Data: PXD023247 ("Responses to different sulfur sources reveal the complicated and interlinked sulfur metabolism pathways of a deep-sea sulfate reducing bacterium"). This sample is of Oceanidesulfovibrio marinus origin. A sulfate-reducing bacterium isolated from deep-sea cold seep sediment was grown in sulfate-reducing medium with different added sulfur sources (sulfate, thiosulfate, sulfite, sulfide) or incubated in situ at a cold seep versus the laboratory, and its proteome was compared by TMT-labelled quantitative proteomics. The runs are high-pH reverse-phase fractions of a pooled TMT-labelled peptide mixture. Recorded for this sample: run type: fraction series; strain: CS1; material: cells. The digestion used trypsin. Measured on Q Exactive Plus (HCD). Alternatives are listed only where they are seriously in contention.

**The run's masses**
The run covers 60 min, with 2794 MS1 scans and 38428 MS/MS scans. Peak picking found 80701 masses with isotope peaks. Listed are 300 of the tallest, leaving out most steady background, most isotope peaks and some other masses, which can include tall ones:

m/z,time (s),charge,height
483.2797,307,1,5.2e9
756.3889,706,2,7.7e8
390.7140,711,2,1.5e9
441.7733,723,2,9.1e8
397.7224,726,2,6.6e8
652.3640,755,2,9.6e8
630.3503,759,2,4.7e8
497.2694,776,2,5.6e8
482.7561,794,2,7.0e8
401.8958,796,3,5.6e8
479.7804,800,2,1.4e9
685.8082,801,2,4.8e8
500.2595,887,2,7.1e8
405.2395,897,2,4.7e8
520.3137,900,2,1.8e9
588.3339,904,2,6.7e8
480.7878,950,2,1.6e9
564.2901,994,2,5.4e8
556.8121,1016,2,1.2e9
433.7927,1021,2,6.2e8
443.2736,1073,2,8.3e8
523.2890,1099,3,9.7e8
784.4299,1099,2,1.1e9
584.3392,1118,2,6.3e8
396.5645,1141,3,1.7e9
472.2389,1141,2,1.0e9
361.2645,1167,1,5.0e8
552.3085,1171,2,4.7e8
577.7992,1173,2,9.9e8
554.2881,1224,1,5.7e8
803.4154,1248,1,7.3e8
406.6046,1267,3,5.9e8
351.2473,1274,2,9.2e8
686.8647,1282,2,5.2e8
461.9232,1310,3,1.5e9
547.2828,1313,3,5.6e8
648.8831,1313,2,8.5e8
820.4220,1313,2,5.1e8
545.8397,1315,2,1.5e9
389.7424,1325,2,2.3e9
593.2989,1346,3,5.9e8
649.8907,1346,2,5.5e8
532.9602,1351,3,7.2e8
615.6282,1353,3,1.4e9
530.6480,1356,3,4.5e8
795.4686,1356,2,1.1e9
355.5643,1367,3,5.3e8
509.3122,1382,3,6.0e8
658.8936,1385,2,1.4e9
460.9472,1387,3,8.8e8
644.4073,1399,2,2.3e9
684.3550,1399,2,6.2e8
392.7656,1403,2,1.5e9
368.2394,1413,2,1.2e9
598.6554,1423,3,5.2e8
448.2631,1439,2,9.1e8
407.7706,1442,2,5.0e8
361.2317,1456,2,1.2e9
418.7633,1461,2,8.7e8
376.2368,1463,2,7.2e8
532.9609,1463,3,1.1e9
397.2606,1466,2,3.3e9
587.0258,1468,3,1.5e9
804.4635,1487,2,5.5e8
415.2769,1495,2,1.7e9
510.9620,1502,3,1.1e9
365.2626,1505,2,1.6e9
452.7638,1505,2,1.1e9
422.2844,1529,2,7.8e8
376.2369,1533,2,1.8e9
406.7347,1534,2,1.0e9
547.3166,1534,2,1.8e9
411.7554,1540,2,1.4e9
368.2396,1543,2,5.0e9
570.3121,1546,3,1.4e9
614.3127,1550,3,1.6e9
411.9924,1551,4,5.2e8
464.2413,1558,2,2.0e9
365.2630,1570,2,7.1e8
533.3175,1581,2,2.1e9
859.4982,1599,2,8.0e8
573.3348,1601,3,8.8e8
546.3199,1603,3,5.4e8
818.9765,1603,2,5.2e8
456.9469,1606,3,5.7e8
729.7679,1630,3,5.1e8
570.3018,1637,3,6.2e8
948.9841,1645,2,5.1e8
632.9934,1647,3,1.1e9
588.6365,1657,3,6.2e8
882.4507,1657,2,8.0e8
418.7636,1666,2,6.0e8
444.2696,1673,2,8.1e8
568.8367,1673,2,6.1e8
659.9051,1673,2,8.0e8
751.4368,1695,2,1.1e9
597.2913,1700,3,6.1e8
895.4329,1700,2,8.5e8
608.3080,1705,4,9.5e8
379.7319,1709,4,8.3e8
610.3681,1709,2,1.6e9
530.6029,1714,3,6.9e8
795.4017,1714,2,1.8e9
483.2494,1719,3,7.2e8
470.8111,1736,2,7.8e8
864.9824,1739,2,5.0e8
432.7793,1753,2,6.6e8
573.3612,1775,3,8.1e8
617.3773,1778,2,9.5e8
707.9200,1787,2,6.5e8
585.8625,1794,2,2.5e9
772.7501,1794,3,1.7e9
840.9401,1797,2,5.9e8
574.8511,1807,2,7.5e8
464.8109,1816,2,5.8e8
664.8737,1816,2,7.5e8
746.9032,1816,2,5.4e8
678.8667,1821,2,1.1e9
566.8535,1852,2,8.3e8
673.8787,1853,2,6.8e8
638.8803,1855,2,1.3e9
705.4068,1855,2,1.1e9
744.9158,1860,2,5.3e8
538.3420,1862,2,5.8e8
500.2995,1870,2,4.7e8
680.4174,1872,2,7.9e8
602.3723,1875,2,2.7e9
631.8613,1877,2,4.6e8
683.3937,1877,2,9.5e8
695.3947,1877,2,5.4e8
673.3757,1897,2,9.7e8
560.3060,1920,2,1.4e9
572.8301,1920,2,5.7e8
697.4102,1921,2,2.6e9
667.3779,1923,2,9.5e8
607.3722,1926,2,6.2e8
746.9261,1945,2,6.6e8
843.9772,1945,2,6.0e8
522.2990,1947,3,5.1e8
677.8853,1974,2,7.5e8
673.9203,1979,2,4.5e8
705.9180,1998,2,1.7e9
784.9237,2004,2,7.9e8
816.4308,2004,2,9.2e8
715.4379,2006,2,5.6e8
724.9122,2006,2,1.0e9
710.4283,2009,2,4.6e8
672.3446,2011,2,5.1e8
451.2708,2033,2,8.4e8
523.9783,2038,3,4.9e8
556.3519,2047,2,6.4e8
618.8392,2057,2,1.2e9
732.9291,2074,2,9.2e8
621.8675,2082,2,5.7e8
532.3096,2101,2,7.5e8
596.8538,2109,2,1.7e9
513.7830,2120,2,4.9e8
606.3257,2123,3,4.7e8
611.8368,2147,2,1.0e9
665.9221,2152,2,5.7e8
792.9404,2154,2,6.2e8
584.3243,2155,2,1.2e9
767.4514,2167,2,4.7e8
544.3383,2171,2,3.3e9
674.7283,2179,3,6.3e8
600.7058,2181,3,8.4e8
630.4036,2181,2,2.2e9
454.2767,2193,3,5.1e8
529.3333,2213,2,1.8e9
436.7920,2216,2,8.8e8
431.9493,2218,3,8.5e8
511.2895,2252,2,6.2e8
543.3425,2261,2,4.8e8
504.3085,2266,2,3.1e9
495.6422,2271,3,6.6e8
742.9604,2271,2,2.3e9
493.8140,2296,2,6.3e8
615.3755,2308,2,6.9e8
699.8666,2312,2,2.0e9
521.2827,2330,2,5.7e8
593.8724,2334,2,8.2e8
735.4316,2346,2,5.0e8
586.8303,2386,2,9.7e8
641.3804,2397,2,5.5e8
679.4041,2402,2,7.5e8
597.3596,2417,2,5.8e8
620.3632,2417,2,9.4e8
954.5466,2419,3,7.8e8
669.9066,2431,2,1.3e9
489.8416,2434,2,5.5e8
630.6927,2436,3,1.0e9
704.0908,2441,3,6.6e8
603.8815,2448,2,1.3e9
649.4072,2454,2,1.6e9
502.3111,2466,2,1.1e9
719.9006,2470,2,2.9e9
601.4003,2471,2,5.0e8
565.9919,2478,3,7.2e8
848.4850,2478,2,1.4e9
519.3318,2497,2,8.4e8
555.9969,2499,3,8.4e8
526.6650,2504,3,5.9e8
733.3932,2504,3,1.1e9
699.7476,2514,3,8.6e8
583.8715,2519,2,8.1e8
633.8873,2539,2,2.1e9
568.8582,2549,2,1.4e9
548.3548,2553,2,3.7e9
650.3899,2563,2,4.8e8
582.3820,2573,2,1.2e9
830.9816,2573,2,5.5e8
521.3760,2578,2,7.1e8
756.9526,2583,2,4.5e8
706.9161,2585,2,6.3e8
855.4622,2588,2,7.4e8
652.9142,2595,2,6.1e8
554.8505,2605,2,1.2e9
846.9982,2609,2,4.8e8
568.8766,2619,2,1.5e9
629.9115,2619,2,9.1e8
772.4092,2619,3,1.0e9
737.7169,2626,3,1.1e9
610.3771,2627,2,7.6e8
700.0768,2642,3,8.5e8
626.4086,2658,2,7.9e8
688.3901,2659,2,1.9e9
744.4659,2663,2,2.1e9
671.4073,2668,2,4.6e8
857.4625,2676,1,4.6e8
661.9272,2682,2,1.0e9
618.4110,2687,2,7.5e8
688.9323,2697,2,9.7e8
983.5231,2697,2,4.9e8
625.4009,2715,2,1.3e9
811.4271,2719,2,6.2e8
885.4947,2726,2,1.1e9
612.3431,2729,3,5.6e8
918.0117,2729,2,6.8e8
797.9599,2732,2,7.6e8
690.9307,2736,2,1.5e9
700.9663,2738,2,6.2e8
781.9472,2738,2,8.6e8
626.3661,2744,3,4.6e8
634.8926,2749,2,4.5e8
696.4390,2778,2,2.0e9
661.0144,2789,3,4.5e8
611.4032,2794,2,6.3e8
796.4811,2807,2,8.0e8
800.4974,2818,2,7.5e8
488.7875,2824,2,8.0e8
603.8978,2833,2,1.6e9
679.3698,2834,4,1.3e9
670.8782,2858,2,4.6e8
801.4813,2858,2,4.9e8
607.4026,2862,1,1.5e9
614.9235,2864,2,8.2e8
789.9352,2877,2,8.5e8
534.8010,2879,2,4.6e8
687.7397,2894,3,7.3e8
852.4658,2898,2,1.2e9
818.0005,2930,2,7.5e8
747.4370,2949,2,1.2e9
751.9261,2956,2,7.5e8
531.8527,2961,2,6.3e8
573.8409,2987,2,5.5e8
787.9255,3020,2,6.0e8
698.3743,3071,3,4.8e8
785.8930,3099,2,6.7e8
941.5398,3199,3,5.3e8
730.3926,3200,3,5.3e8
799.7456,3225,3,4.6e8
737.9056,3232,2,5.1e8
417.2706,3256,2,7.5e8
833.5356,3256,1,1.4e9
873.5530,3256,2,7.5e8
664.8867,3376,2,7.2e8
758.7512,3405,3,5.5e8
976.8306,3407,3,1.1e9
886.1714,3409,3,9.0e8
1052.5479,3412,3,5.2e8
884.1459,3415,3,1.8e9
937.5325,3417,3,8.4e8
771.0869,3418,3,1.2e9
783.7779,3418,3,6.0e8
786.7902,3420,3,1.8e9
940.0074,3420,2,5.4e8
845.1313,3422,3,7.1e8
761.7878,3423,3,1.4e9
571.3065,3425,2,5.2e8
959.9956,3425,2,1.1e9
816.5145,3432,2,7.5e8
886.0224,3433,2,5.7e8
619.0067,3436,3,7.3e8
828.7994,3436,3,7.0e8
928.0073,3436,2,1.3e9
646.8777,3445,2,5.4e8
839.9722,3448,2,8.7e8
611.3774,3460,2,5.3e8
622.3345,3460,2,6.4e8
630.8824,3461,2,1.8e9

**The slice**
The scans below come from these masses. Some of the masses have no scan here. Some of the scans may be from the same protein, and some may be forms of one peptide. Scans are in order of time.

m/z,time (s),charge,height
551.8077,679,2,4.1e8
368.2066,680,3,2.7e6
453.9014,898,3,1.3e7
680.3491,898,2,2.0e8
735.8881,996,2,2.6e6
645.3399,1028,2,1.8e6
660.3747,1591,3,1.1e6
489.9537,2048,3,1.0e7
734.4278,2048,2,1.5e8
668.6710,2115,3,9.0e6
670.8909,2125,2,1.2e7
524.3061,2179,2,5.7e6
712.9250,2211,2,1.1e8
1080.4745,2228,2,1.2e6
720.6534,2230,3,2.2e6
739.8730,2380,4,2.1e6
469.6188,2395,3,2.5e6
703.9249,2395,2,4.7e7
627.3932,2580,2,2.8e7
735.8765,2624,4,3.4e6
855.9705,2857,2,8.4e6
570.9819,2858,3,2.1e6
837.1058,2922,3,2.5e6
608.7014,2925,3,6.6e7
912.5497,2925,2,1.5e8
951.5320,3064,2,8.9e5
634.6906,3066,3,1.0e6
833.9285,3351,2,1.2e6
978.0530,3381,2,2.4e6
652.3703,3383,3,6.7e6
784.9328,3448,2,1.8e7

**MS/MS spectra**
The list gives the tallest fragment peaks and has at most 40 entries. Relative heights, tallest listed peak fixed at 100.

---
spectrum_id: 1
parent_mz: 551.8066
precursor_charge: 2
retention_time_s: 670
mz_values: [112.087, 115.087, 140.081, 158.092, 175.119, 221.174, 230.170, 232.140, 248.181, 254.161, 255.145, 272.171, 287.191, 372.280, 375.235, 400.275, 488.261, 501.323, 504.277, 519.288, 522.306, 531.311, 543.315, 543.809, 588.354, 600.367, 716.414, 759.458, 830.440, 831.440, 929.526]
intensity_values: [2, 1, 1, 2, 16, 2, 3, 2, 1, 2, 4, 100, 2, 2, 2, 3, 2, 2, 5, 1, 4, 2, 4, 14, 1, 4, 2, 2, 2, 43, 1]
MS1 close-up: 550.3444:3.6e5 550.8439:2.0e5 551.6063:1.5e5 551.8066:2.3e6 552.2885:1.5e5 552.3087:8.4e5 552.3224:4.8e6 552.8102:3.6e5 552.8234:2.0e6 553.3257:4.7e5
Assigned peaks: y1+ +R (175.12); y2+ +P (272.17); b1+ +(tmt)-G (287.19); b2+ +I (400.28); b3+ +T (501.32); b4+ +S (588.35); b5+ +Q (716.41); b6+ +D (831.44); y1-NH3+ (158.09); y2-H2O+ (254.16); y2-NH3+ (255.15); a2+ (372.28); immonium R-NH3 (112.09); whole tag (230.17)
Best hit: (tmt)-GITSQDPR
Match probability: 95%
Other candidates: none

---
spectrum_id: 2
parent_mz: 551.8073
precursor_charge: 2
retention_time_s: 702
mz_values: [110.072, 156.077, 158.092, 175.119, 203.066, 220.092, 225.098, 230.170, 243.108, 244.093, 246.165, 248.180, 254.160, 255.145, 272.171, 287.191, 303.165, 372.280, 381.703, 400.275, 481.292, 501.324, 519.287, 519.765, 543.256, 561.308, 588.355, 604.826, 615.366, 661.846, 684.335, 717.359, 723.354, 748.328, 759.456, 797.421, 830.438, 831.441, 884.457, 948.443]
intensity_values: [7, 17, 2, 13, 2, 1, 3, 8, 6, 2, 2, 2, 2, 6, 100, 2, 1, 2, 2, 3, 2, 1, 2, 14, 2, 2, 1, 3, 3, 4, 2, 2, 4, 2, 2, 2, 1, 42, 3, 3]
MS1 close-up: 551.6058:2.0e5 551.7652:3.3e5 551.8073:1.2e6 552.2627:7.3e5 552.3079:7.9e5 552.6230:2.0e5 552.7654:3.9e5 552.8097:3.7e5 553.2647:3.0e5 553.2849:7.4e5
The same precursor as scan 1. Recurring here: that scan's b1+, b2+, b3+, b4+, b6+, y1+ and y2+.
Assigned peaks: y1+ +R (175.12); y2+ +P (272.17); b1+ +(tmt)-G (287.19); b2+ +I (400.28); b3+ +T (501.32); b4+ +S (588.36); b6+ +QD (831.44); y1-NH3+ (158.09); y2-H2O+ (254.16); y2-NH3+ (255.15); a2+ (372.28); int. QD (244.09); whole tag (230.17)
Best hit: (tmt)-GITSQDPR
Match probability: 85%
Other candidates: none

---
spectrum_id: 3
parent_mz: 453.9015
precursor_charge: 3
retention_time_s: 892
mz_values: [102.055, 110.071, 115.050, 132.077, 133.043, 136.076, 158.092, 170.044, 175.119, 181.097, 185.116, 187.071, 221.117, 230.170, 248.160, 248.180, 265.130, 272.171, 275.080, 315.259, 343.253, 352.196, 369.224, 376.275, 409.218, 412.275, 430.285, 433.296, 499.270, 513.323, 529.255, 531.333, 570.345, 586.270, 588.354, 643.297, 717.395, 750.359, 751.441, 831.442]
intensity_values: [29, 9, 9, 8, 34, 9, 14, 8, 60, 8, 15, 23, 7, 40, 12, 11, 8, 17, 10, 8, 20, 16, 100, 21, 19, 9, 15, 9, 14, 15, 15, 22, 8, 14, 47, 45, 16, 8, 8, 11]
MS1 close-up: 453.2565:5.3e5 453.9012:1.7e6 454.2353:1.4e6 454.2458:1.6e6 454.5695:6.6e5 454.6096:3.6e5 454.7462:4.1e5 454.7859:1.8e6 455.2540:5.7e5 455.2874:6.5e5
Assigned peaks: y1+ +R (175.12); y2+ +P (272.17); y3+ +P (369.22); y3++ (185.12); y4+ +C(cam) (529.26); y4++ (265.13); y5+ +G (586.27); y6+ +G (643.30); b1+ +(tmt)-I (343.25); b2+ +S (430.29); b3+ +T (531.33); b4+ +G (588.35); b5+ +E (717.40); b7+ +GG (831.44); y1-NH3+ (158.09); y3-NH3+ (352.20); b2-H2O+ (412.28); b3-H2O+ (513.32); b4-H2O+ (570.35); a1+ (315.26); int. GG (115.05); int. GE (187.07); int. GGC(cam) (275.08); immonium E (102.06); immonium C(cam) (133.04); whole tag (230.17)
Best hit: (tmt)-ISTGEGGC(cam)PPR
Match probability: 99%
Other candidates: none

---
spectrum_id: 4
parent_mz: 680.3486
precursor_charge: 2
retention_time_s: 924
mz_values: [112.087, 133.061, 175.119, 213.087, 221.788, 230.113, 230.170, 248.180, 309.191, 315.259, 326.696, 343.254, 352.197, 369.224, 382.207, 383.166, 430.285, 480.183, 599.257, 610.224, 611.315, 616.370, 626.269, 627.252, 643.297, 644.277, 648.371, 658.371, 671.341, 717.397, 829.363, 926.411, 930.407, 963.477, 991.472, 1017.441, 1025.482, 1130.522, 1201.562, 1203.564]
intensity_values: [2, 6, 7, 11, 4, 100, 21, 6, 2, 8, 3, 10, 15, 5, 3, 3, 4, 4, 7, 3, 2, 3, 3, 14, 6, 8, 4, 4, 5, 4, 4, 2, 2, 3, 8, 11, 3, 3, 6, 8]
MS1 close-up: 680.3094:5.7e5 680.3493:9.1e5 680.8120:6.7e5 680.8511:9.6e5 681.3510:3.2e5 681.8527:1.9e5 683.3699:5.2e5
Same neutral mass as scan 3, at another charge. Recurring here: scan 3's b1+, b2+, b5+, y1+, y3+ and y6+.
Assigned peaks: y1+ +R (175.12); y3+ +PP (369.22); y6+ +GGC(cam) (643.30); y8+ +GE (829.36); y9+ +T (930.41); y10+ +S (1017.44); b1+ +(tmt)-I (343.25); b2+ +S (430.29); b5+ +TGE (717.40); b8+ +GGC(cam) (991.47); y3-NH3+ (352.20); y6-NH3+ (626.27); a1+ (315.26); a8+ (963.48); precursor-H2O++ (671.34); immonium R-NH3 (112.09); whole tag (230.17)
Best hit: (tmt)-ISTGEGGC(cam)PPR
Match probability: 99%
Other candidates: none

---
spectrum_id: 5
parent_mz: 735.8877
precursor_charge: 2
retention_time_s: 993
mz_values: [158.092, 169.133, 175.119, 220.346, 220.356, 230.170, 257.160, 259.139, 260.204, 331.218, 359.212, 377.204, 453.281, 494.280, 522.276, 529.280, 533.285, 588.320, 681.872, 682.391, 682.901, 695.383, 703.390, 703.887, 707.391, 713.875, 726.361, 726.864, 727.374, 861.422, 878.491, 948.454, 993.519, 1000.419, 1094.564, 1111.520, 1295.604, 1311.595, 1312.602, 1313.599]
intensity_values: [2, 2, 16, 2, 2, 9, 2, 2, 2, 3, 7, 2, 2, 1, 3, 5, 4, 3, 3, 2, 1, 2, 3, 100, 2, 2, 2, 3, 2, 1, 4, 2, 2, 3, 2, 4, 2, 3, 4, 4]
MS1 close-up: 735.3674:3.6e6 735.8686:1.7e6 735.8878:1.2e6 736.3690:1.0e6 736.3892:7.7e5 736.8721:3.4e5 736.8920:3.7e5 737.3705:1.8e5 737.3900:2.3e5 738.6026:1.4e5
Assigned peaks: y1+ +R (175.12); y8+ (878.49); y9+ +D (993.52); y10+ +T (1094.56); b1+ +(tmt)-M(ox) (377.20); y1-NH3+ (158.09); y2-NH3+ (259.14); b3-CH4SO+ (529.28); precursor-CH4SO++ (703.89); precursor-NH3++ (727.37); whole tag (230.17)
Best hit: (tmt)-M(ox)TDTTSTIVTR
Match probability: 85%
Other candidates: none
Probable co-eluting peptide: (tmt)-EYSSGSC(cam)PVVR, charge 2, m/z 735.37; its peaks: b2+ (522.28); y8+ (861.42); y9+ (948.45); b7+ (1000.42); y10+ (1111.52); b10+ (1295.60)

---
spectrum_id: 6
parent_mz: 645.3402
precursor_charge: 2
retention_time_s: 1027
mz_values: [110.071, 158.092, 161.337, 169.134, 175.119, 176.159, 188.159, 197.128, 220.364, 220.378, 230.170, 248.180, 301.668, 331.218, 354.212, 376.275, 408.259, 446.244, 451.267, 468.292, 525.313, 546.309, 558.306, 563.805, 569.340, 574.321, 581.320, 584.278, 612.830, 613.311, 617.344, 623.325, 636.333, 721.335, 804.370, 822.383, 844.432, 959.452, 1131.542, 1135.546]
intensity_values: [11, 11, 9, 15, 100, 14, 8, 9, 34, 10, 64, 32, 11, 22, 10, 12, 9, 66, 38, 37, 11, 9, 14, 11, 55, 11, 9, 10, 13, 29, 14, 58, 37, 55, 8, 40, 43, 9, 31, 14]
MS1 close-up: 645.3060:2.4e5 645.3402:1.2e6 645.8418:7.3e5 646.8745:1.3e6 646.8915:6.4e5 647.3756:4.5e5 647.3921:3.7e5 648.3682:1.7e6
Assigned peaks: y1+ +R (175.12); y4+ +PPV (468.29); y5+ +T (569.34); y7+ +GW(diox) (844.43); y8+ +D (959.45); b1+ +(tmt)-T (331.22); b2+ +D (446.24); b4+ +GW(diox) (721.34); b5+ +T (822.38); y1-NH3+ (158.09); y3-NH3+ (354.21); y4-NH3+ (451.27); b5-H2O+ (804.37); precursor-H2O++ (636.33); int. PV-CO (169.13); int. PV (197.13); whole tag (230.17)
Best hit: (tmt)-TDGW(diox)TPPVR
Match probability: 85%
Other candidates: none

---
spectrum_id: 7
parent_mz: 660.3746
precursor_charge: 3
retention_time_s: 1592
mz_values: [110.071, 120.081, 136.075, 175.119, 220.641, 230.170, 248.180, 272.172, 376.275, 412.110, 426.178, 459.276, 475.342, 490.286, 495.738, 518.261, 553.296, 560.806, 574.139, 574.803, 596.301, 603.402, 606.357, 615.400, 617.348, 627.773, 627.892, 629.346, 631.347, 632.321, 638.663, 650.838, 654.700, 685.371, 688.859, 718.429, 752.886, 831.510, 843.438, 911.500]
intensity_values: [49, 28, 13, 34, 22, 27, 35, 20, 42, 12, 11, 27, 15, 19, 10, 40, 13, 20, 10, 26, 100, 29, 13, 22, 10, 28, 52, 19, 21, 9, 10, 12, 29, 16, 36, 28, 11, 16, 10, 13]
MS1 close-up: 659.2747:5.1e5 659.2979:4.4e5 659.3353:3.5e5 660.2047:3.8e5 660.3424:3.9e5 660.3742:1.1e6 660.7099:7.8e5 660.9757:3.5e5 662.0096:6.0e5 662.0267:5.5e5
Assigned peaks: y1+ +K(tmt) (376.28); y2+ +V (475.34); y3+ +Q (603.40); y4+ +D (718.43); y5+ +L (831.51); b7++ (518.26); b8++ +L (574.80); b9++ +L (631.35); b10++ +D (688.86); b11++ +Q (752.89); precursor-NH3+++ (654.70); immonium H (110.07); whole tag (230.17)
Best hit: (tmt)-RNEHGPN(deam)LLDQVK(tmt)
Match probability: 75%
Other candidates: (tmt)-RN(deam)EHGPNLLDQVK(tmt) (confidence 15%)
The doubt is over which residue is modified.

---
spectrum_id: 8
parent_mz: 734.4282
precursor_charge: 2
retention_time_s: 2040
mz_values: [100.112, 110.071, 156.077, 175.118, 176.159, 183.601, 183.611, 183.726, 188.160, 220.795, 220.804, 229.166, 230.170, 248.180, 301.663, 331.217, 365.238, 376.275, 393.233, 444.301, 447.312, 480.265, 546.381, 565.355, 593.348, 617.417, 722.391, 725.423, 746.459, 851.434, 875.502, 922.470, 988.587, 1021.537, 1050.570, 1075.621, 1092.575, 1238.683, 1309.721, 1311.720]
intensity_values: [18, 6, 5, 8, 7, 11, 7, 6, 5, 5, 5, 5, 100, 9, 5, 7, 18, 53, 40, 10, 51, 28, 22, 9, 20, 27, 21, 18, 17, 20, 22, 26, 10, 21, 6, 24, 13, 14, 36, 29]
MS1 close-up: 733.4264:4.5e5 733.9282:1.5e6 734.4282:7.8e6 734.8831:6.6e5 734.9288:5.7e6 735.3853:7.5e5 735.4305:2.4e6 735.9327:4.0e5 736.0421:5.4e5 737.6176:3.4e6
Assigned peaks: y1+ +K(tmt) (376.28); y2+ +A (447.31); y3+ +V (546.38); y4+ +A (617.42); y5+ +E (746.46); y6+ +E (875.50); y7+ +I (988.59); y8+ +S (1075.62); b1+ +(tmt)-Y (393.23); b2+ +S (480.27); b3+ +I (593.35); b4+ +E (722.39); b5+ +E (851.43); b6+ +A (922.47); b7+ +V (1021.54); b8+ +A (1092.58); a1+ (365.24); a3+ (565.36); precursor-H2O++ (725.42); whole tag (230.17)
Best hit: (tmt)-YSIEEAVAK(tmt)
Match probability: 99%
Other candidates: none

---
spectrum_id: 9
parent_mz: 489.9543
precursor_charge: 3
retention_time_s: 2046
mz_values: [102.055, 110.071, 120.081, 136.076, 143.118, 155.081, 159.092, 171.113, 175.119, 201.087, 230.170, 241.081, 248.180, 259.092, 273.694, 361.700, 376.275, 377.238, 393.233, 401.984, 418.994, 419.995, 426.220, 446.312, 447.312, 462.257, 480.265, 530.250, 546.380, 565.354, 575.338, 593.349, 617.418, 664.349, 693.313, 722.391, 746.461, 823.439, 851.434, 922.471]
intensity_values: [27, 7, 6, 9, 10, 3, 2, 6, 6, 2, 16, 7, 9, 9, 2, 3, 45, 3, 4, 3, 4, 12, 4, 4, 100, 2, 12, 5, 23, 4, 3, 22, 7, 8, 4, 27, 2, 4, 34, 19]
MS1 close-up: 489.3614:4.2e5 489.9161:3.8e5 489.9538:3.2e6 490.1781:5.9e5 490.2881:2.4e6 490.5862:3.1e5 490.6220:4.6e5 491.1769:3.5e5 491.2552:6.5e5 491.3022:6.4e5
The same neutral mass as scan 8, in a different charge state and at about the same time. Shared peaks include scan 8's b4+, b5+, b6+, y1+, y2+, y3+, y4+ and y5+.
Assigned peaks: y1+ +K(tmt) (376.28); y2+ +A (447.31); y3+ +V (546.38); y3++ (273.69); y4+ +A (617.42); y5+ +E (746.46); b1+ +(tmt)-Y (393.23); b2+ +S (480.27); b3+ +I (593.35); b4+ +E (722.39); b5+ +E (851.43); b6+ +A (922.47); b2-H2O+ (462.26); b3-H2O+ (575.34); a3+ (565.35); a5+ (823.44); int. AV-CO (143.12); int. AV (171.11); int. EA (201.09); int. EE-H2O (241.08); int. EE (259.09); immonium E (102.06); immonium Y (136.08); whole tag (230.17)
Best hit: (tmt)-YSIEEAVAK(tmt)
Match probability: 99%
Other candidates: none

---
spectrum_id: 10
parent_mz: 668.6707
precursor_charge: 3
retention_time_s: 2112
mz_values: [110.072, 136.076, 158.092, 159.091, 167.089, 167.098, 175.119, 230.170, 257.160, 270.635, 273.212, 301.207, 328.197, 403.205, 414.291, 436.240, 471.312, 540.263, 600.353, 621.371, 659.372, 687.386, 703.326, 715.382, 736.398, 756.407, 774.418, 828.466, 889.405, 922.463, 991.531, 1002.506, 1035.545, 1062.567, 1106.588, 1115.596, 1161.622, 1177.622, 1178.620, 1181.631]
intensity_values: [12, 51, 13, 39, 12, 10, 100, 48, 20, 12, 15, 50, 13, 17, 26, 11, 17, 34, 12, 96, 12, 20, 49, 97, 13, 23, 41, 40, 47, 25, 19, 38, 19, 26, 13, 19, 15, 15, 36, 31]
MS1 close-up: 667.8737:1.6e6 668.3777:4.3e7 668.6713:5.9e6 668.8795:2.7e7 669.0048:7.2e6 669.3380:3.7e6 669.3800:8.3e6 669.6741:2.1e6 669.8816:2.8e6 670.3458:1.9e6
Assigned peaks: y1+ +R (175.12); y3+ +NN (403.21); y4+ +H (540.26); y4++ (270.64); y5+ +Y (703.33); y6+ +W (889.41); b2+ +(tmt)-QL (471.31); b4+ +SE (687.39); b5+ +S (774.42); b7+ +PM (1002.51); b8+ +L (1115.60); y1-NH3+ (158.09); b5-H2O+ (756.41); immonium H (110.07); immonium Y (136.08); immonium W (159.09); whole tag (230.17)
Best hit: (tmt)-QLSESPMLWYHNNR
Match probability: 98%
Other candidates: none
Probable co-eluting peptide: (tmt)-ALGEDLYAVR, charge 2, m/z 668.38; its peaks: b2+ (414.29); b4+ (600.35); y5+ (621.37); b5+ (715.38); y6+ (736.40); b6+ (828.47); y8+ (922.46); b7+ (991.53); y9+ (1035.55); b8+ (1062.57)

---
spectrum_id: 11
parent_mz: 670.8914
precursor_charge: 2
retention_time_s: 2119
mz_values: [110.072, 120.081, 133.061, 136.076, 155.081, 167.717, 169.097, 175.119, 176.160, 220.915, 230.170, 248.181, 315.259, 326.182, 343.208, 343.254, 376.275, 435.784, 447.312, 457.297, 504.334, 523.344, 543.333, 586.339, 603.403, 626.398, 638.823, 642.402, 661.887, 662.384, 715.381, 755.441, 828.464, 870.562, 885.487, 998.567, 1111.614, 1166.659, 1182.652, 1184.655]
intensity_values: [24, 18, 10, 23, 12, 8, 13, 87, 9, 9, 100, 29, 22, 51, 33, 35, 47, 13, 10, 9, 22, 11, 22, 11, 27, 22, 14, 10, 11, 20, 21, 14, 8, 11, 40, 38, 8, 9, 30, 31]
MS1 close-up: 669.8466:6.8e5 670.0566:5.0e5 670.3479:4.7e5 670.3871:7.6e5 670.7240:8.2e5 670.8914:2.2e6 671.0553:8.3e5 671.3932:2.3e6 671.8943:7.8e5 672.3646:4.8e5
Assigned peaks: y1+ +R (175.12); y3+ +PA (343.21); y6+ +LGI (626.40); y7+ +E (755.44); b1+ +(tmt)-L (343.25); b2+ +N (457.30); b3+ +E (586.34); b4+ +E (715.38); b5+ +L (828.46); b6+ +G (885.49); b7+ +I (998.57); b9+ +PA (1166.66); y3-NH3+ (326.18); a1+ (315.26); precursor-H2O++ (661.89); int. PA (169.10); whole tag (230.17)
Best hit: (tmt)-LNEELGIPAR
Match probability: 99%
Other candidates: none

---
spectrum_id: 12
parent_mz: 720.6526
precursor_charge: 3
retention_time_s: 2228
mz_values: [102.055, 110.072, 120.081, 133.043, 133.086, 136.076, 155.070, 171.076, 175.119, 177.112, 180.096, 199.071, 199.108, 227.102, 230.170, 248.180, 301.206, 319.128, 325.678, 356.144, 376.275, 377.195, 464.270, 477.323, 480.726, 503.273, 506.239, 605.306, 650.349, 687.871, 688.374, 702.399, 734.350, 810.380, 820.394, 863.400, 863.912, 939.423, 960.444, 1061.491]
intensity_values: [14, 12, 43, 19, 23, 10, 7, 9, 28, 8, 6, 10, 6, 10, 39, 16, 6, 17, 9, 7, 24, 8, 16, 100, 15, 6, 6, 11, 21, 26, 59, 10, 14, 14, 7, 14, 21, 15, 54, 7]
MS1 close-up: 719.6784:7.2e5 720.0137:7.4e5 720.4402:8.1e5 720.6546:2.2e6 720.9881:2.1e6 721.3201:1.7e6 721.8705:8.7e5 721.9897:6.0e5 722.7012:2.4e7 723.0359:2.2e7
Assigned peaks: y1+ +R (175.12); y3+ +AM (377.20); y4+ +E (506.24); y5+ +V (605.31); y6+ +E (734.35); y7+ +E (863.40); y8+ +P (960.44); y8++ (480.73); y9+ +T (1061.49); b1+ +(tmt)-A (301.21); b2+ +Y (464.27); b3+ +W (650.35); b4+ +C(cam) (810.38); b5+ +E (939.42); int. PEE (356.14); immonium E (102.06); immonium C(cam) (133.04); immonium Y (136.08); whole tag (230.17)
Best hit: (tmt)-AYWC(cam)EC(cam)TPEEVEAMR
Match probability: 99%
Other candidates: none

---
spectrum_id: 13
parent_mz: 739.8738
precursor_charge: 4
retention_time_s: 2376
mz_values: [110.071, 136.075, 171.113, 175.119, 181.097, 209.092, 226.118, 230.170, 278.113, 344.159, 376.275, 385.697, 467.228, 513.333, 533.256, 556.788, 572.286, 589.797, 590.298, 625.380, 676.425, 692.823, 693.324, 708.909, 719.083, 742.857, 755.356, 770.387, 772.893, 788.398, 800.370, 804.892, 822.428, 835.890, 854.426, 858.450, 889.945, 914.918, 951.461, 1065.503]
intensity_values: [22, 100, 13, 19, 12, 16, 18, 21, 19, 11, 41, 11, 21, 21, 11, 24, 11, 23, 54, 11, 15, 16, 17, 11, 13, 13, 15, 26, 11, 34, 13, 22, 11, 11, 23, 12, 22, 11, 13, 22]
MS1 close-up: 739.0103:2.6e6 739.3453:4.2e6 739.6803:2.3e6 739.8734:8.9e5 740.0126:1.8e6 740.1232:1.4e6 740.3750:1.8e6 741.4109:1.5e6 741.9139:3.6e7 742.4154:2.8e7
Assigned peaks: y1+ +R (175.12); y5+ (625.38); y13++ (755.36); y14++ +V (804.89); y15++ +V (854.43); y16++ +A (889.95); b4+ (590.30); b6+ +PT (788.40); b7+ +Y (951.46); b8+ +N (1065.50); y14-CH4SO++ (772.89); y15-CH4SO++ (822.43); b4-H2O+ (572.29); b6-H2O+ (770.39); int. AV (171.11); int. YN (278.11); immonium H (110.07); immonium Y (136.08); whole tag (230.17)
Best hit: (tmt)-TDGSPTYNLAVVVDDHDM(ox)GVTHVLR
Match probability: 90%
Other candidates: none

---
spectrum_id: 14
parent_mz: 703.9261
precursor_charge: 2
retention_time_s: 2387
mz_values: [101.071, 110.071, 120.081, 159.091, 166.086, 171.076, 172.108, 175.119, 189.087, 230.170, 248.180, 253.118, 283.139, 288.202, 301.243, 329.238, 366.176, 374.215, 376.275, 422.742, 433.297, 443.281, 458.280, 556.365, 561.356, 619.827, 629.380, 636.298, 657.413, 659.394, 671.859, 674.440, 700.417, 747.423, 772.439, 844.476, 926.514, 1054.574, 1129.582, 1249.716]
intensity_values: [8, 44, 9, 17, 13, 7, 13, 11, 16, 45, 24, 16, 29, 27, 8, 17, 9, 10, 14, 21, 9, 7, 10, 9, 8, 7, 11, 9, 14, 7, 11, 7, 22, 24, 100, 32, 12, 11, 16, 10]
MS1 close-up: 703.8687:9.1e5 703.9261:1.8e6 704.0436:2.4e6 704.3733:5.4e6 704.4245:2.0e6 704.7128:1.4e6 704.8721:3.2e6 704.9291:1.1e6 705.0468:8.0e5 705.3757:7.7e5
Assigned peaks: y1+ +K(tmt) (376.28); y2+ +G (433.30); y3+ +Q (561.36); y4+ +L (674.44); b1+ +(tmt)-V (329.24); b2+ +E (458.28); y4-NH3+ (657.41); a1+ (301.24); immonium Q (101.07); immonium F (120.08); whole tag (230.17)
Best hit: (tmt)-VEQFLQGK(tmt)
Match probability: 90%
Other candidates: none

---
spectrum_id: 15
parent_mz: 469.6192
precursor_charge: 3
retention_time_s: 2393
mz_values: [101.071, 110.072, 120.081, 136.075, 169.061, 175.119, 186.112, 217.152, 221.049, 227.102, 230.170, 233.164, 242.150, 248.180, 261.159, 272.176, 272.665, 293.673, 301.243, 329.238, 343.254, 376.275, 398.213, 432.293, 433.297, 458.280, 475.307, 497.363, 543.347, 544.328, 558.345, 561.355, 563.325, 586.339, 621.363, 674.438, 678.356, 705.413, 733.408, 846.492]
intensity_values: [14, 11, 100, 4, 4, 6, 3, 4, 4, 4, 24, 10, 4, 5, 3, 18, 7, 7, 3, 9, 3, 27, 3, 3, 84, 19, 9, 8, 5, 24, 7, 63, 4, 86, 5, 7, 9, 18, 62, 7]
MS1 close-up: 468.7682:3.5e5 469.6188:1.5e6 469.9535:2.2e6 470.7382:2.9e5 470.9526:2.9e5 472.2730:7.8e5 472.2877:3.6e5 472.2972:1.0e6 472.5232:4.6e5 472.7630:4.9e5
Same neutral mass as scan 14, at another charge and at about the same time. The peaks in common include that scan's b1+, b2+, y1+, y2+, y3+ and y4+.
Assigned peaks: y1+ +K(tmt) (376.28); y2+ +G (433.30); y2++ (217.15); y3+ +Q (561.36); y4+ +L (674.44); b1+ +(tmt)-V (329.24); b2+ +E (458.28); b3+ +Q (586.34); b4+ +F (733.41); b5+ +L (846.49); y3-H2O+ (543.35); y3-NH3+ (544.33); y3-NH3++ (272.67); a1+ (301.24); a3+ (558.35); a4+ (705.41); int. FL-CO (233.16); int. LQ (242.15); int. FL (261.16); immonium Q (101.07); immonium F (120.08); whole tag (230.17)
Best hit: (tmt)-VEQFLQGK(tmt)
Match probability: 99%
Other candidates: none

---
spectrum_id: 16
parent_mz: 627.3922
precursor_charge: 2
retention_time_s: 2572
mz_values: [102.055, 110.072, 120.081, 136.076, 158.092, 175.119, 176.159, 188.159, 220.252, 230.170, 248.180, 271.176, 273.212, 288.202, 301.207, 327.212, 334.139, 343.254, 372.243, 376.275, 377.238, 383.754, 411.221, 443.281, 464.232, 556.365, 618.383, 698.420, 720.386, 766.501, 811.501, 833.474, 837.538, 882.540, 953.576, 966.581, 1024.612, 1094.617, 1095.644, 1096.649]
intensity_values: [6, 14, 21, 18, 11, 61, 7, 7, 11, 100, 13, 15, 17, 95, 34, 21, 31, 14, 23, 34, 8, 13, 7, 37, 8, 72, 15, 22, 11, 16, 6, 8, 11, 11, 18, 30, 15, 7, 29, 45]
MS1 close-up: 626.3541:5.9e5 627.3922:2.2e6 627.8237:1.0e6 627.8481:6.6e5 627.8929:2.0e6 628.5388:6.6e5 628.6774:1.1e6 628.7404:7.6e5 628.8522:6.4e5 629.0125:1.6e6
Assigned peaks: y1+ +R (175.12); y2+ +L (288.20); y6+ (698.42); y7+ +L (811.50); y8+ +A (882.54); y9+ +A (953.58); b1+ +(tmt)-A (301.21); b2+ +A (372.24); b3+ +A (443.28); b4+ +L (556.37); b6+ +PL (766.50); b7+ +A (837.54); b8+ +E (966.58); y1-NH3+ (158.09); y2-NH3+ (271.18); a1+ (273.21); precursor-H2O++ (618.38); int. PLAE (411.22); immonium E (102.06); whole tag (230.17)
Best hit: (tmt)-AAALPLAELR
Match probability: 99%
Other candidates: none

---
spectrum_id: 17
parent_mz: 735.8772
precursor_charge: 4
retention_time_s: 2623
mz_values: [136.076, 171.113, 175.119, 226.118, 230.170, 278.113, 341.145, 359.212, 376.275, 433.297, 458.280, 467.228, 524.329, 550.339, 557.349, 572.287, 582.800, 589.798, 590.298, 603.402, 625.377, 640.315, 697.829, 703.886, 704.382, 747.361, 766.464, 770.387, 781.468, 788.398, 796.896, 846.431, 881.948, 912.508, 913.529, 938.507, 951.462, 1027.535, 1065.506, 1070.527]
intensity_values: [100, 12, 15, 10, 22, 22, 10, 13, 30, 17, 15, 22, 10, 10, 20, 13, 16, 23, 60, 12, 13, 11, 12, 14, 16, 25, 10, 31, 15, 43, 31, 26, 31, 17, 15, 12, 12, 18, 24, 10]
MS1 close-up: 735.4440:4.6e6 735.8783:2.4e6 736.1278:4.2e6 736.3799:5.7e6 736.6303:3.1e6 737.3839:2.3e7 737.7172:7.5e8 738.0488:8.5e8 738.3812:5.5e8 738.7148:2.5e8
Against scan 13, this peptide measures about 15.99 Da lighter. Recurring here: scan 13's b4+, b6+, b7+, b8+, y1+ and y5+. Moved by the same mass, divided by the ion's charge: scan 13's y13++ to 747.36, y14++ to 796.90, y15++ to 846.43, y16++ to 881.95.
Assigned peaks: y1+ +R (175.12); y4+ +HVL (524.33); y5+ +T (625.38); y7+ +GV (781.47); y8+ +M (912.51); y9+ +D (1027.54); y10++ +H (582.80); y11++ +D (640.32); y12++ +D (697.83); y13++ +V (747.36); y14++ +V (796.90); y15++ +V (846.43); y16++ +A (881.95); b4+ (590.30); b6+ +PT (788.40); b7+ +Y (951.46); b8+ +N (1065.51); b4-H2O+ (572.29); b6-H2O+ (770.39); int. AV (171.11); int. YN (278.11); immonium Y (136.08); whole tag (230.17)
Best hit: (tmt)-TDGSPTYNLAVVVDDHDMGVTHVLR
Match probability: 99%
Other candidates: none

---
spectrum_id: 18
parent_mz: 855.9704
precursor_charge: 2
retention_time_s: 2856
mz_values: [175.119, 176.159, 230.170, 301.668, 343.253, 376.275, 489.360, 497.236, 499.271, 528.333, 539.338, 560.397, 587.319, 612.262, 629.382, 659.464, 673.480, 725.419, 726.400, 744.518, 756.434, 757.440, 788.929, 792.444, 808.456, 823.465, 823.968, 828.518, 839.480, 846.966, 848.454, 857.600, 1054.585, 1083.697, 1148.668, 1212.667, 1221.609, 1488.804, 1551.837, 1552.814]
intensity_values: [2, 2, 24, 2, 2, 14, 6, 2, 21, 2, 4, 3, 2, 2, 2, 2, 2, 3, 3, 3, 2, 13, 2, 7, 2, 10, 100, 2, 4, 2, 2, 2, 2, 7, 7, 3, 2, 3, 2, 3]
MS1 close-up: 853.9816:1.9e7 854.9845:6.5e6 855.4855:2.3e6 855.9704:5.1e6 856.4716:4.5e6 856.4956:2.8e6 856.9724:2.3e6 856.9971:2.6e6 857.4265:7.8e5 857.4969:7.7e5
Assigned peaks: y1+ +K(tmt) (376.28); y2+ +Y (539.34); y3+ +W (725.42); y8+ (1212.67); b3+ +(tmt)-PGD (499.27); b6+ +GGL (726.40); b7+ +L (839.48); y4-CH4SO+ (808.46); y8-CH4SO+ (1148.67); precursor-CH4SO++ (823.97); precursor-H2O++ (846.97); whole tag (230.17)
Best hit: (tmt)-PGDGGLLM(ox)WYK(tmt)
Match probability: 99%
Other candidates: none

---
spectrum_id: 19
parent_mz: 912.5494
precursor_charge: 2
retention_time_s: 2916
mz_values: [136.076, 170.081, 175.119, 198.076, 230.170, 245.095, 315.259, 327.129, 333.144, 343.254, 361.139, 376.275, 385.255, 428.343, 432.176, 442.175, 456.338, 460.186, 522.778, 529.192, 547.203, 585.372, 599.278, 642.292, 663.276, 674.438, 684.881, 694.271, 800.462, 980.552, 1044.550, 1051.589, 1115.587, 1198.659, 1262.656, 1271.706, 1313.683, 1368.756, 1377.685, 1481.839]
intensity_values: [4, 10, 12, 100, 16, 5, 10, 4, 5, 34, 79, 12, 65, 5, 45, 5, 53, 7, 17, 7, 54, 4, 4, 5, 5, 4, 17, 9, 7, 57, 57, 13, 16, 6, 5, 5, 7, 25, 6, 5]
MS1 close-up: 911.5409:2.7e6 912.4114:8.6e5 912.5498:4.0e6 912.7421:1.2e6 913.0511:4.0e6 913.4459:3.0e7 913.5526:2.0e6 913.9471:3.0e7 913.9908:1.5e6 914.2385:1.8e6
Assigned peaks: y1+ +K(tmt) (376.28); y4+ +NAL (674.44); y9+ (1271.71); y10+ +P (1368.76); y10++ (684.88); y11+ +L (1481.84); b1+ +(tmt)-I (343.25); b2+ +L (456.34); a1+ (315.26); a2+ (428.34); whole tag (230.17)
Best hit: (tmt)-ILPPEEEINALK(tmt)
Match probability: 90%
Other candidates: none

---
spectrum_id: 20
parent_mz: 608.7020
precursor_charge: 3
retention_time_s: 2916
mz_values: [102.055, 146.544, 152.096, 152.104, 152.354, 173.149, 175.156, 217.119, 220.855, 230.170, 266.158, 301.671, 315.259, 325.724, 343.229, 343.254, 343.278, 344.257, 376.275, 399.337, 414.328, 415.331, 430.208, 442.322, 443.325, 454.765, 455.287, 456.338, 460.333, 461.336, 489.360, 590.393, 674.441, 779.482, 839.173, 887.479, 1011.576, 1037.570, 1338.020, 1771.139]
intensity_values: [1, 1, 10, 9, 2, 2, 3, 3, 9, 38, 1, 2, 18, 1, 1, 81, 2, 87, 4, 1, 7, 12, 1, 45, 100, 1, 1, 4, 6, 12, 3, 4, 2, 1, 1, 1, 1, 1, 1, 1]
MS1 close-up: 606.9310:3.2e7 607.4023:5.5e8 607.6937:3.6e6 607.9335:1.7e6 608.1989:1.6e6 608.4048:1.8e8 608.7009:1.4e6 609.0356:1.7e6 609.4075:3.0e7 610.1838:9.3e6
The same neutral mass as scan 19, in a different charge state and at about the same time. The peaks in common include that scan's b1+, b2+, y1+ and y4+.
Assigned peaks: y1+ +K(tmt) (376.28); y2+ +L (489.36); y4+ +NA (674.44); b1+ +(tmt)-I (343.25); b2+ +L (456.34); b5+ +PPE (779.48); b7+ +EE (1037.57); a1+ (315.26); immonium E (102.06); whole tag (230.17)
Best hit: (tmt)-ILPPEEEINALK(tmt)
Match probability: 99%
Other candidates: none

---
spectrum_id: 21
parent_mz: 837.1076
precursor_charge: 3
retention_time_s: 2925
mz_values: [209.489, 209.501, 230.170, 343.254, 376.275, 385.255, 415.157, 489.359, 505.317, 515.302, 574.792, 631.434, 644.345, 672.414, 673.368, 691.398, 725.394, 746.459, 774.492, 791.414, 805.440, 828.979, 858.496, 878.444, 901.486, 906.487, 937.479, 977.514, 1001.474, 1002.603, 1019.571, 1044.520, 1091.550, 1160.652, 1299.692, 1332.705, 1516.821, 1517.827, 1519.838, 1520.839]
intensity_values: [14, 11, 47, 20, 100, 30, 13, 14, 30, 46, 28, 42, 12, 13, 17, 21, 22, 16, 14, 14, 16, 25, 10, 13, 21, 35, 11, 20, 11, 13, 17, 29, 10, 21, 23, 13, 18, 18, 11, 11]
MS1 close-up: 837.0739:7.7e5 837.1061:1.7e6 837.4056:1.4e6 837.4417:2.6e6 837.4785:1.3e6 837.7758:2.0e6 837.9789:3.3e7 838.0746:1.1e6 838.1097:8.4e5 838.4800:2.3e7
Assigned peaks: y1+ +K(tmt) (376.28); y2+ +E (505.32); y3+ +W (691.40); y4+ +N (805.44); y5+ +T (906.49); y6+ +I (1019.57); b5+ (791.41); b6+ +S (878.44); b7+ +V (977.51); b8+ +N (1091.55); whole tag (230.17)
Best hit: (tmt)-VFGEESVNGAGDVITNWEK(tmt)
Match probability: 99%
Other candidates: none

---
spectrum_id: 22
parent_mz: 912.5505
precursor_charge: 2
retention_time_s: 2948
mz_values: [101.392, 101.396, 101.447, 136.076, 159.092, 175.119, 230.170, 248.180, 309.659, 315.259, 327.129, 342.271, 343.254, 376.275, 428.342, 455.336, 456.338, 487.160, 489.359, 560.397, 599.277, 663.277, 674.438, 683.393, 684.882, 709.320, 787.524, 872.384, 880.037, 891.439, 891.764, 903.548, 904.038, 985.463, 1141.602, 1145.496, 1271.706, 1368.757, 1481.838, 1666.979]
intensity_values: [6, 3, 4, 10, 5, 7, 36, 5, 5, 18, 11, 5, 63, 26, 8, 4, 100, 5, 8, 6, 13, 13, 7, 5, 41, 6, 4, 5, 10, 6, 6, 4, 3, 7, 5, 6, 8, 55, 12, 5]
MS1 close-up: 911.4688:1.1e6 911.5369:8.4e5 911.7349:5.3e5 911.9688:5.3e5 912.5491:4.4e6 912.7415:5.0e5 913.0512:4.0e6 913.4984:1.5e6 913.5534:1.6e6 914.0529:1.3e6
Same precursor as scan 19. Shared peaks include scan 19's b1+, b2+, y1+, y4+, y9+, y10+, y10++ and y11+.
Assigned peaks: y1+ +K(tmt) (376.28); y2+ +L (489.36); y3+ +A (560.40); y4+ +N (674.44); y5+ +I (787.52); y9+ (1271.71); y10+ +P (1368.76); y10++ (684.88); y11+ +L (1481.84); b1+ +(tmt)-I (343.25); b2+ +L (456.34); a1+ (315.26); a2+ (428.34); precursor-H2O++ (903.55); precursor-NH3++ (904.04); whole tag (230.17)
Best hit: (tmt)-ILPPEEEINALK(tmt)
Match probability: 99%
Other candidates: none

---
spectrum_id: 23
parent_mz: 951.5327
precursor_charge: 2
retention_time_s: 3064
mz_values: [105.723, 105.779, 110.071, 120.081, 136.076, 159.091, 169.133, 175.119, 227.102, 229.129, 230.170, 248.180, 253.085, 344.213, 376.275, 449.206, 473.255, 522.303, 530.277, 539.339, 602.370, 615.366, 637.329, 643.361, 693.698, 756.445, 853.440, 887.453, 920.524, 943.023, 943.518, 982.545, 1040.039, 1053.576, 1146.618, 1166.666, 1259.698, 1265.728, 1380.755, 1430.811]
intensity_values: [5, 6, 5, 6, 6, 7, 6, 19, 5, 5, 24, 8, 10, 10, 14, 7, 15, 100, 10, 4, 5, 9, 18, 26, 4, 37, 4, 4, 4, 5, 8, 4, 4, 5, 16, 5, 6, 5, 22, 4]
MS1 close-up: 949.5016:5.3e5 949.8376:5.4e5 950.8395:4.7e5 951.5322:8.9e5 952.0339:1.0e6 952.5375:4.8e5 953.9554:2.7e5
Assigned peaks: y1+ +R (175.12); y4+ +YLA (522.30); y5+ +N(deam) (637.33); y8+ +ALV (920.52); y10+ +PE (1146.62); y11+ +L (1259.70); b1+ +(tmt)-N (344.21); b2+ +E (473.26); b3+ +G (530.28); b4+ +I (643.36); b5+ +L (756.45); b7+ +PE (982.55); b8+ +A (1053.58); b9+ +L (1166.67); b10+ +V (1265.73); b11+ +N(deam) (1380.76); y2-NH3+ (229.13); a4+ (615.37); precursor-NH3++ (943.02); int. PE (227.10); immonium Y (136.08); whole tag (230.17); precursor-NH3++ 13C (943.52)
Best hit: (tmt)-NEGILPEALVN(deam)YLAR
Match probability: 99%
Other candidates: none

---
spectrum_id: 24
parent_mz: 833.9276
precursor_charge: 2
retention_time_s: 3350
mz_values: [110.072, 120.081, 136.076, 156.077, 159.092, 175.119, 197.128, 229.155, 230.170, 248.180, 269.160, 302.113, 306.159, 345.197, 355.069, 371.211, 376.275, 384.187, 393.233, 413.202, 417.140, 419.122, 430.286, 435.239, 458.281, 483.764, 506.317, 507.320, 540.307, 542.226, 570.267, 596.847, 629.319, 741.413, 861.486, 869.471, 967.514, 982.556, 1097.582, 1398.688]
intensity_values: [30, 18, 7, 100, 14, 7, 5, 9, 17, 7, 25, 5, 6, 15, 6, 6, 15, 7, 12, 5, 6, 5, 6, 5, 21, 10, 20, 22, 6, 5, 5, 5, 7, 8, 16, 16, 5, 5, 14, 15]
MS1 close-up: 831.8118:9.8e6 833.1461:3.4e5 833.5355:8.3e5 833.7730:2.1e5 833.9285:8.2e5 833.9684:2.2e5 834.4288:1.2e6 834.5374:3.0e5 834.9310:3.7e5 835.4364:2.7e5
Assigned peaks: y1+ +H (156.08); y2+ +I (269.16); y3+ +D (384.19); y4+ +W (570.27); b1+ +(tmt)-D (345.20); b2+ +L (458.28); b4+ +PW (741.41); b5+ +Q (869.47); b6+ +I (982.56); b7+ +D (1097.58); b9+ +WD (1398.69); a2+ (430.29); int. DW (302.11); int. DWD (417.14); immonium H (110.07); immonium W (159.09); whole tag (230.17)
Best hit: (tmt)-DLPWQIDWDIH
Match probability: 99%
Other candidates: none

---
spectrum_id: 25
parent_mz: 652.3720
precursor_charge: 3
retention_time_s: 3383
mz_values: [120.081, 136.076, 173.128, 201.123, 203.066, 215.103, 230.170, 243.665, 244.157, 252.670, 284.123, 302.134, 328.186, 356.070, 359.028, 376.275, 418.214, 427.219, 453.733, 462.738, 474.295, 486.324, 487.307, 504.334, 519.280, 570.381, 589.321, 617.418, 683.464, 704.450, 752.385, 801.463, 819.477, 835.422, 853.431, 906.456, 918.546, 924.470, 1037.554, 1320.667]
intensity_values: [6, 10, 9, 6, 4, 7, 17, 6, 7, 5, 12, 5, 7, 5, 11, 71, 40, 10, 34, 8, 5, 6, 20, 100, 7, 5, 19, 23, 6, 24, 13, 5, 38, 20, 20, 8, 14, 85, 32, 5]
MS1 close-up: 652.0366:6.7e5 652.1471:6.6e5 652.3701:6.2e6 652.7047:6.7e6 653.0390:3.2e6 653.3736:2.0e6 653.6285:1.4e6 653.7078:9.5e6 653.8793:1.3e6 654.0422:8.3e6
Assigned peaks: y1+ +K(tmt) (376.28); y2+ +Q (504.33); y2++ (252.67); y3+ +L (617.42); y4+ +S (704.45); y5+ +D (819.48); y6+ +V (918.55); b2+ +(tmt)-ML (474.30); b3+ +D (589.32); b4+ +Y (752.39); b5+ +T (853.43); b6+ +A (924.47); b7+ +I (1037.55); y2-H2O+ (486.32); y2-NH3+ (487.31); y2-NH3++ (244.16); y5-H2O+ (801.46); b5-H2O+ (835.42); b6-H2O+ (906.46); b10-H2O+ (1320.67); int. SL-CO (173.13); int. SL (201.12); int. DS (203.07); int. VD (215.10); int. VDS-H2O (284.12); int. VDS (302.13); int. IVD (328.19); immonium Y (136.08); whole tag (230.17)
Best hit: (tmt)-MLDYTAIVDSLQK(tmt)
Match probability: 99%
Other candidates: none

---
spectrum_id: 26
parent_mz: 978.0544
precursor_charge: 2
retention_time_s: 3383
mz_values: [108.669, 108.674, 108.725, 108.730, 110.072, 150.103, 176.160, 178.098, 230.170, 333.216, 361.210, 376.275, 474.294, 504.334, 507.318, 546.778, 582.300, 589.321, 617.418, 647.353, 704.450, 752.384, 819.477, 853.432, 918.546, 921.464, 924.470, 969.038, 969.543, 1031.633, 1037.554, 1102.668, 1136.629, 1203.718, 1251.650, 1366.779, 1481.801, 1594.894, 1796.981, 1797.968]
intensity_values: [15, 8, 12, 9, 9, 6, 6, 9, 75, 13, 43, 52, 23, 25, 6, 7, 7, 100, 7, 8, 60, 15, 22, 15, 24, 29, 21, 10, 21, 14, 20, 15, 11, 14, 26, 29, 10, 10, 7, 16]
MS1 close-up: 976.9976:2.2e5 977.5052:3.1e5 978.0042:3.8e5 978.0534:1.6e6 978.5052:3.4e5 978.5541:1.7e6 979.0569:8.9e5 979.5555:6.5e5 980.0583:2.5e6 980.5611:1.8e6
The same neutral mass as scan 25, at another charge and at about the same time. Shared peaks include scan 25's b6+, b7+, y1+, y2+, y3+, y4+, y5+ and y6+.
Assigned peaks: y1+ +K(tmt) (376.28); y2+ +Q (504.33); y3+ +L (617.42); y4+ +S (704.45); y5+ +D (819.48); y6+ +V (918.55); y7+ +I (1031.63); y8+ +A (1102.67); y9+ +T (1203.72); y10+ +Y (1366.78); y11+ +D (1481.80); y12+ +L (1594.89); b1+ +(tmt)-M (361.21); b2+ +L (474.29); b3+ +D (589.32); b4+ +Y (752.38); b5+ +T (853.43); b6+ +A (924.47); b7+ +I (1037.55); b8+ +V (1136.63); b9+ +D (1251.65); y7-H2O++ (507.32); a1+ (333.22); precursor-H2O++ (969.04); precursor-NH3++ (969.54); whole tag (230.17)
Best hit: (tmt)-MLDYTAIVDSLQK(tmt)
Match probability: 99%
Other candidates: none

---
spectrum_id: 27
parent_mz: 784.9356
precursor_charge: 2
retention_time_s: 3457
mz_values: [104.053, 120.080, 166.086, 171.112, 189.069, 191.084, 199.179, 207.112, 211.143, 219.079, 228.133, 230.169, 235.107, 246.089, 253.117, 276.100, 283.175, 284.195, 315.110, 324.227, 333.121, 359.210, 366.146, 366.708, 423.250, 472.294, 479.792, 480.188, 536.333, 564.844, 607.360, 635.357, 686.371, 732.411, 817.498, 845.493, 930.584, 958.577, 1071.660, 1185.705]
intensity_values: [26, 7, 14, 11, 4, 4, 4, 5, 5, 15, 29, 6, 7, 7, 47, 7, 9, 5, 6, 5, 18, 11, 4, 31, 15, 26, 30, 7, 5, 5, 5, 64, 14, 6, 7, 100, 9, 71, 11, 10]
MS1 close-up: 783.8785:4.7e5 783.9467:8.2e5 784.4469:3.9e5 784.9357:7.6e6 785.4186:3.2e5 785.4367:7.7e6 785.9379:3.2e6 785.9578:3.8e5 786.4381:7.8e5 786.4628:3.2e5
Assigned peaks: y1+ +F (166.09); y2+ +S (253.12); b1+ +(tmt)-E (359.21); b2+ +I (472.29); b3+ +Y (635.36); b4+ +P (732.41); b5+ +L (845.49); b6+ +I (958.58); b7+ +I (1071.66); b9+ +GG (1185.71); y2-H2O+ (235.11); y3-H2O+ (366.15); y5-H2O+ (480.19); a3+ (607.36); a5+ (817.50); a6+ (930.58); int. IG (171.11); int. GM (189.07); int. MS-CO (191.08); int. PL (211.14); int. MS (219.08); int. IGG (228.13); int. GGM (246.09); int. GMS (276.10); int. IIG (284.20); int. PLI (324.23); int. GGMS (333.12); immonium M (104.05); immonium F (120.08); whole tag (230.17)
Best hit: (tmt)-EIYPLIIGGMSF
Match probability: 99%
Other candidates: none

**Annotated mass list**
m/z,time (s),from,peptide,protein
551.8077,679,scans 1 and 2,(tmt)-GITSQDPR,glutamate synthase (NADPH) (A0A6P1ZLD3)
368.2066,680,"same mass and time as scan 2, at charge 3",(tmt)-GITSQDPR,glutamate synthase (NADPH) (A0A6P1ZLD3)
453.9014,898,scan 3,(tmt)-ISTGEGGC(cam)PPR,glutamate synthase (NADPH) (A0A6P1ZLD3)
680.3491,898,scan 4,(tmt)-ISTGEGGC(cam)PPR,glutamate synthase (NADPH) (A0A6P1ZLD3)
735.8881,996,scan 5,(tmt)-M(ox)TDTTSTIVTR,gltX
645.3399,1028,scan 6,(tmt)-TDGW(diox)TPPVR,glutamate synthase (NADPH) (A0A6P1ZLD3)
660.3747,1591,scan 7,(tmt)-RNEHGPN(deam)LLDQVK(tmt) (site uncertain),glutamate synthase (NADPH) (A0A6P1ZLD3)
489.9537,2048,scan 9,(tmt)-YSIEEAVAK(tmt),glutamate synthase (NADPH) (A0A6P1ZLD3)
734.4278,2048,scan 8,(tmt)-YSIEEAVAK(tmt),glutamate synthase (NADPH) (A0A6P1ZLD3)
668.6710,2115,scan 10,(tmt)-QLSESPMLWYHNNR,glutamate synthase (NADPH) (A0A6P1ZLD3)
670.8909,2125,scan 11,(tmt)-LNEELGIPAR,glutamate synthase (NADPH) (A0A6P1ZLD3)
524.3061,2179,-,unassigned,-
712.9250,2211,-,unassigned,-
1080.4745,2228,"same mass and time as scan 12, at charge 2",(tmt)-AYWC(cam)EC(cam)TPEEVEAMR,gltX
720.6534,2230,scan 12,(tmt)-AYWC(cam)EC(cam)TPEEVEAMR,gltX
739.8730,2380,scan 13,(tmt)-TDGSPTYNLAVVVDDHDM(ox)GVTHVLR,gltX
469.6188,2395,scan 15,(tmt)-VEQFLQGK(tmt),Uncharacterized protein (A0ABX6NKL2)
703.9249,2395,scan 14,(tmt)-VEQFLQGK(tmt),Uncharacterized protein (A0ABX6NKL2)
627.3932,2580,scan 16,(tmt)-AAALPLAELR,Uncharacterized protein (A0ABX6NKL2)
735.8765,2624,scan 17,(tmt)-TDGSPTYNLAVVVDDHDMGVTHVLR,gltX
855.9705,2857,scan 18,(tmt)-PGDGGLLM(ox)WYK(tmt),glutamate synthase (NADPH) (A0A6P1ZLD3)
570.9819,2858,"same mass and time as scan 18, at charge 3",(tmt)-PGDGGLLM(ox)WYK(tmt),glutamate synthase (NADPH) (A0A6P1ZLD3)
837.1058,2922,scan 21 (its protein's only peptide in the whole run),(tmt)-VFGEESVNGAGDVITNWEK(tmt),mazG (rests on one peptide)
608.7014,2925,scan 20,(tmt)-ILPPEEEINALK(tmt),glutamate synthase (NADPH) (A0A6P1ZLD3)
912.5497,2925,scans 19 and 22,(tmt)-ILPPEEEINALK(tmt),glutamate synthase (NADPH) (A0A6P1ZLD3)
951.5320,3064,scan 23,(tmt)-NEGILPEALVN(deam)YLAR,gltX
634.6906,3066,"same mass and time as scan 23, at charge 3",(tmt)-NEGILPEALVN(deam)YLAR,gltX
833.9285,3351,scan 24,(tmt)-DLPWQIDWDIH,glutamate synthase (NADPH) (A0A6P1ZLD3)
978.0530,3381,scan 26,(tmt)-MLDYTAIVDSLQK(tmt),Uncharacterized protein (A0ABX6NKL2)
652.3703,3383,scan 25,(tmt)-MLDYTAIVDSLQK(tmt),Uncharacterized protein (A0ABX6NKL2)
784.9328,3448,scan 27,(tmt)-EIYPLIIGGMSF,glutamate synthase (NADPH) (A0A6P1ZLD3)

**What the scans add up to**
- Scans 1, 2, 3, 4, 6, 7, 8, 9, 10, 11, 18, 19, 20, 22, 24 and 27: 11 peptides of glutamate synthase (NADPH) (DQK91_01380, A0A6P1ZLD3). These scans cover residues 16-26, 102-115, 126-138, 166-198, 216-236, 284-294, 321-329 and 475-482 of its 545 residues.
- Scans 5, 12, 13, 17 and 23: 4 peptides of Glutamate--tRNA ligase (gltX, A0ABX6NET2). These scans cover residues 1-11, 100-114, 178-202 and 255-269 of its 468 residues.
- Scans 14, 15, 16, 25 and 26: 3 peptides of Uncharacterized protein (E8L03_20550, A0ABX6NKL2). These scans cover residues 1-13, 125-134 and 143-150 of its 162 residues.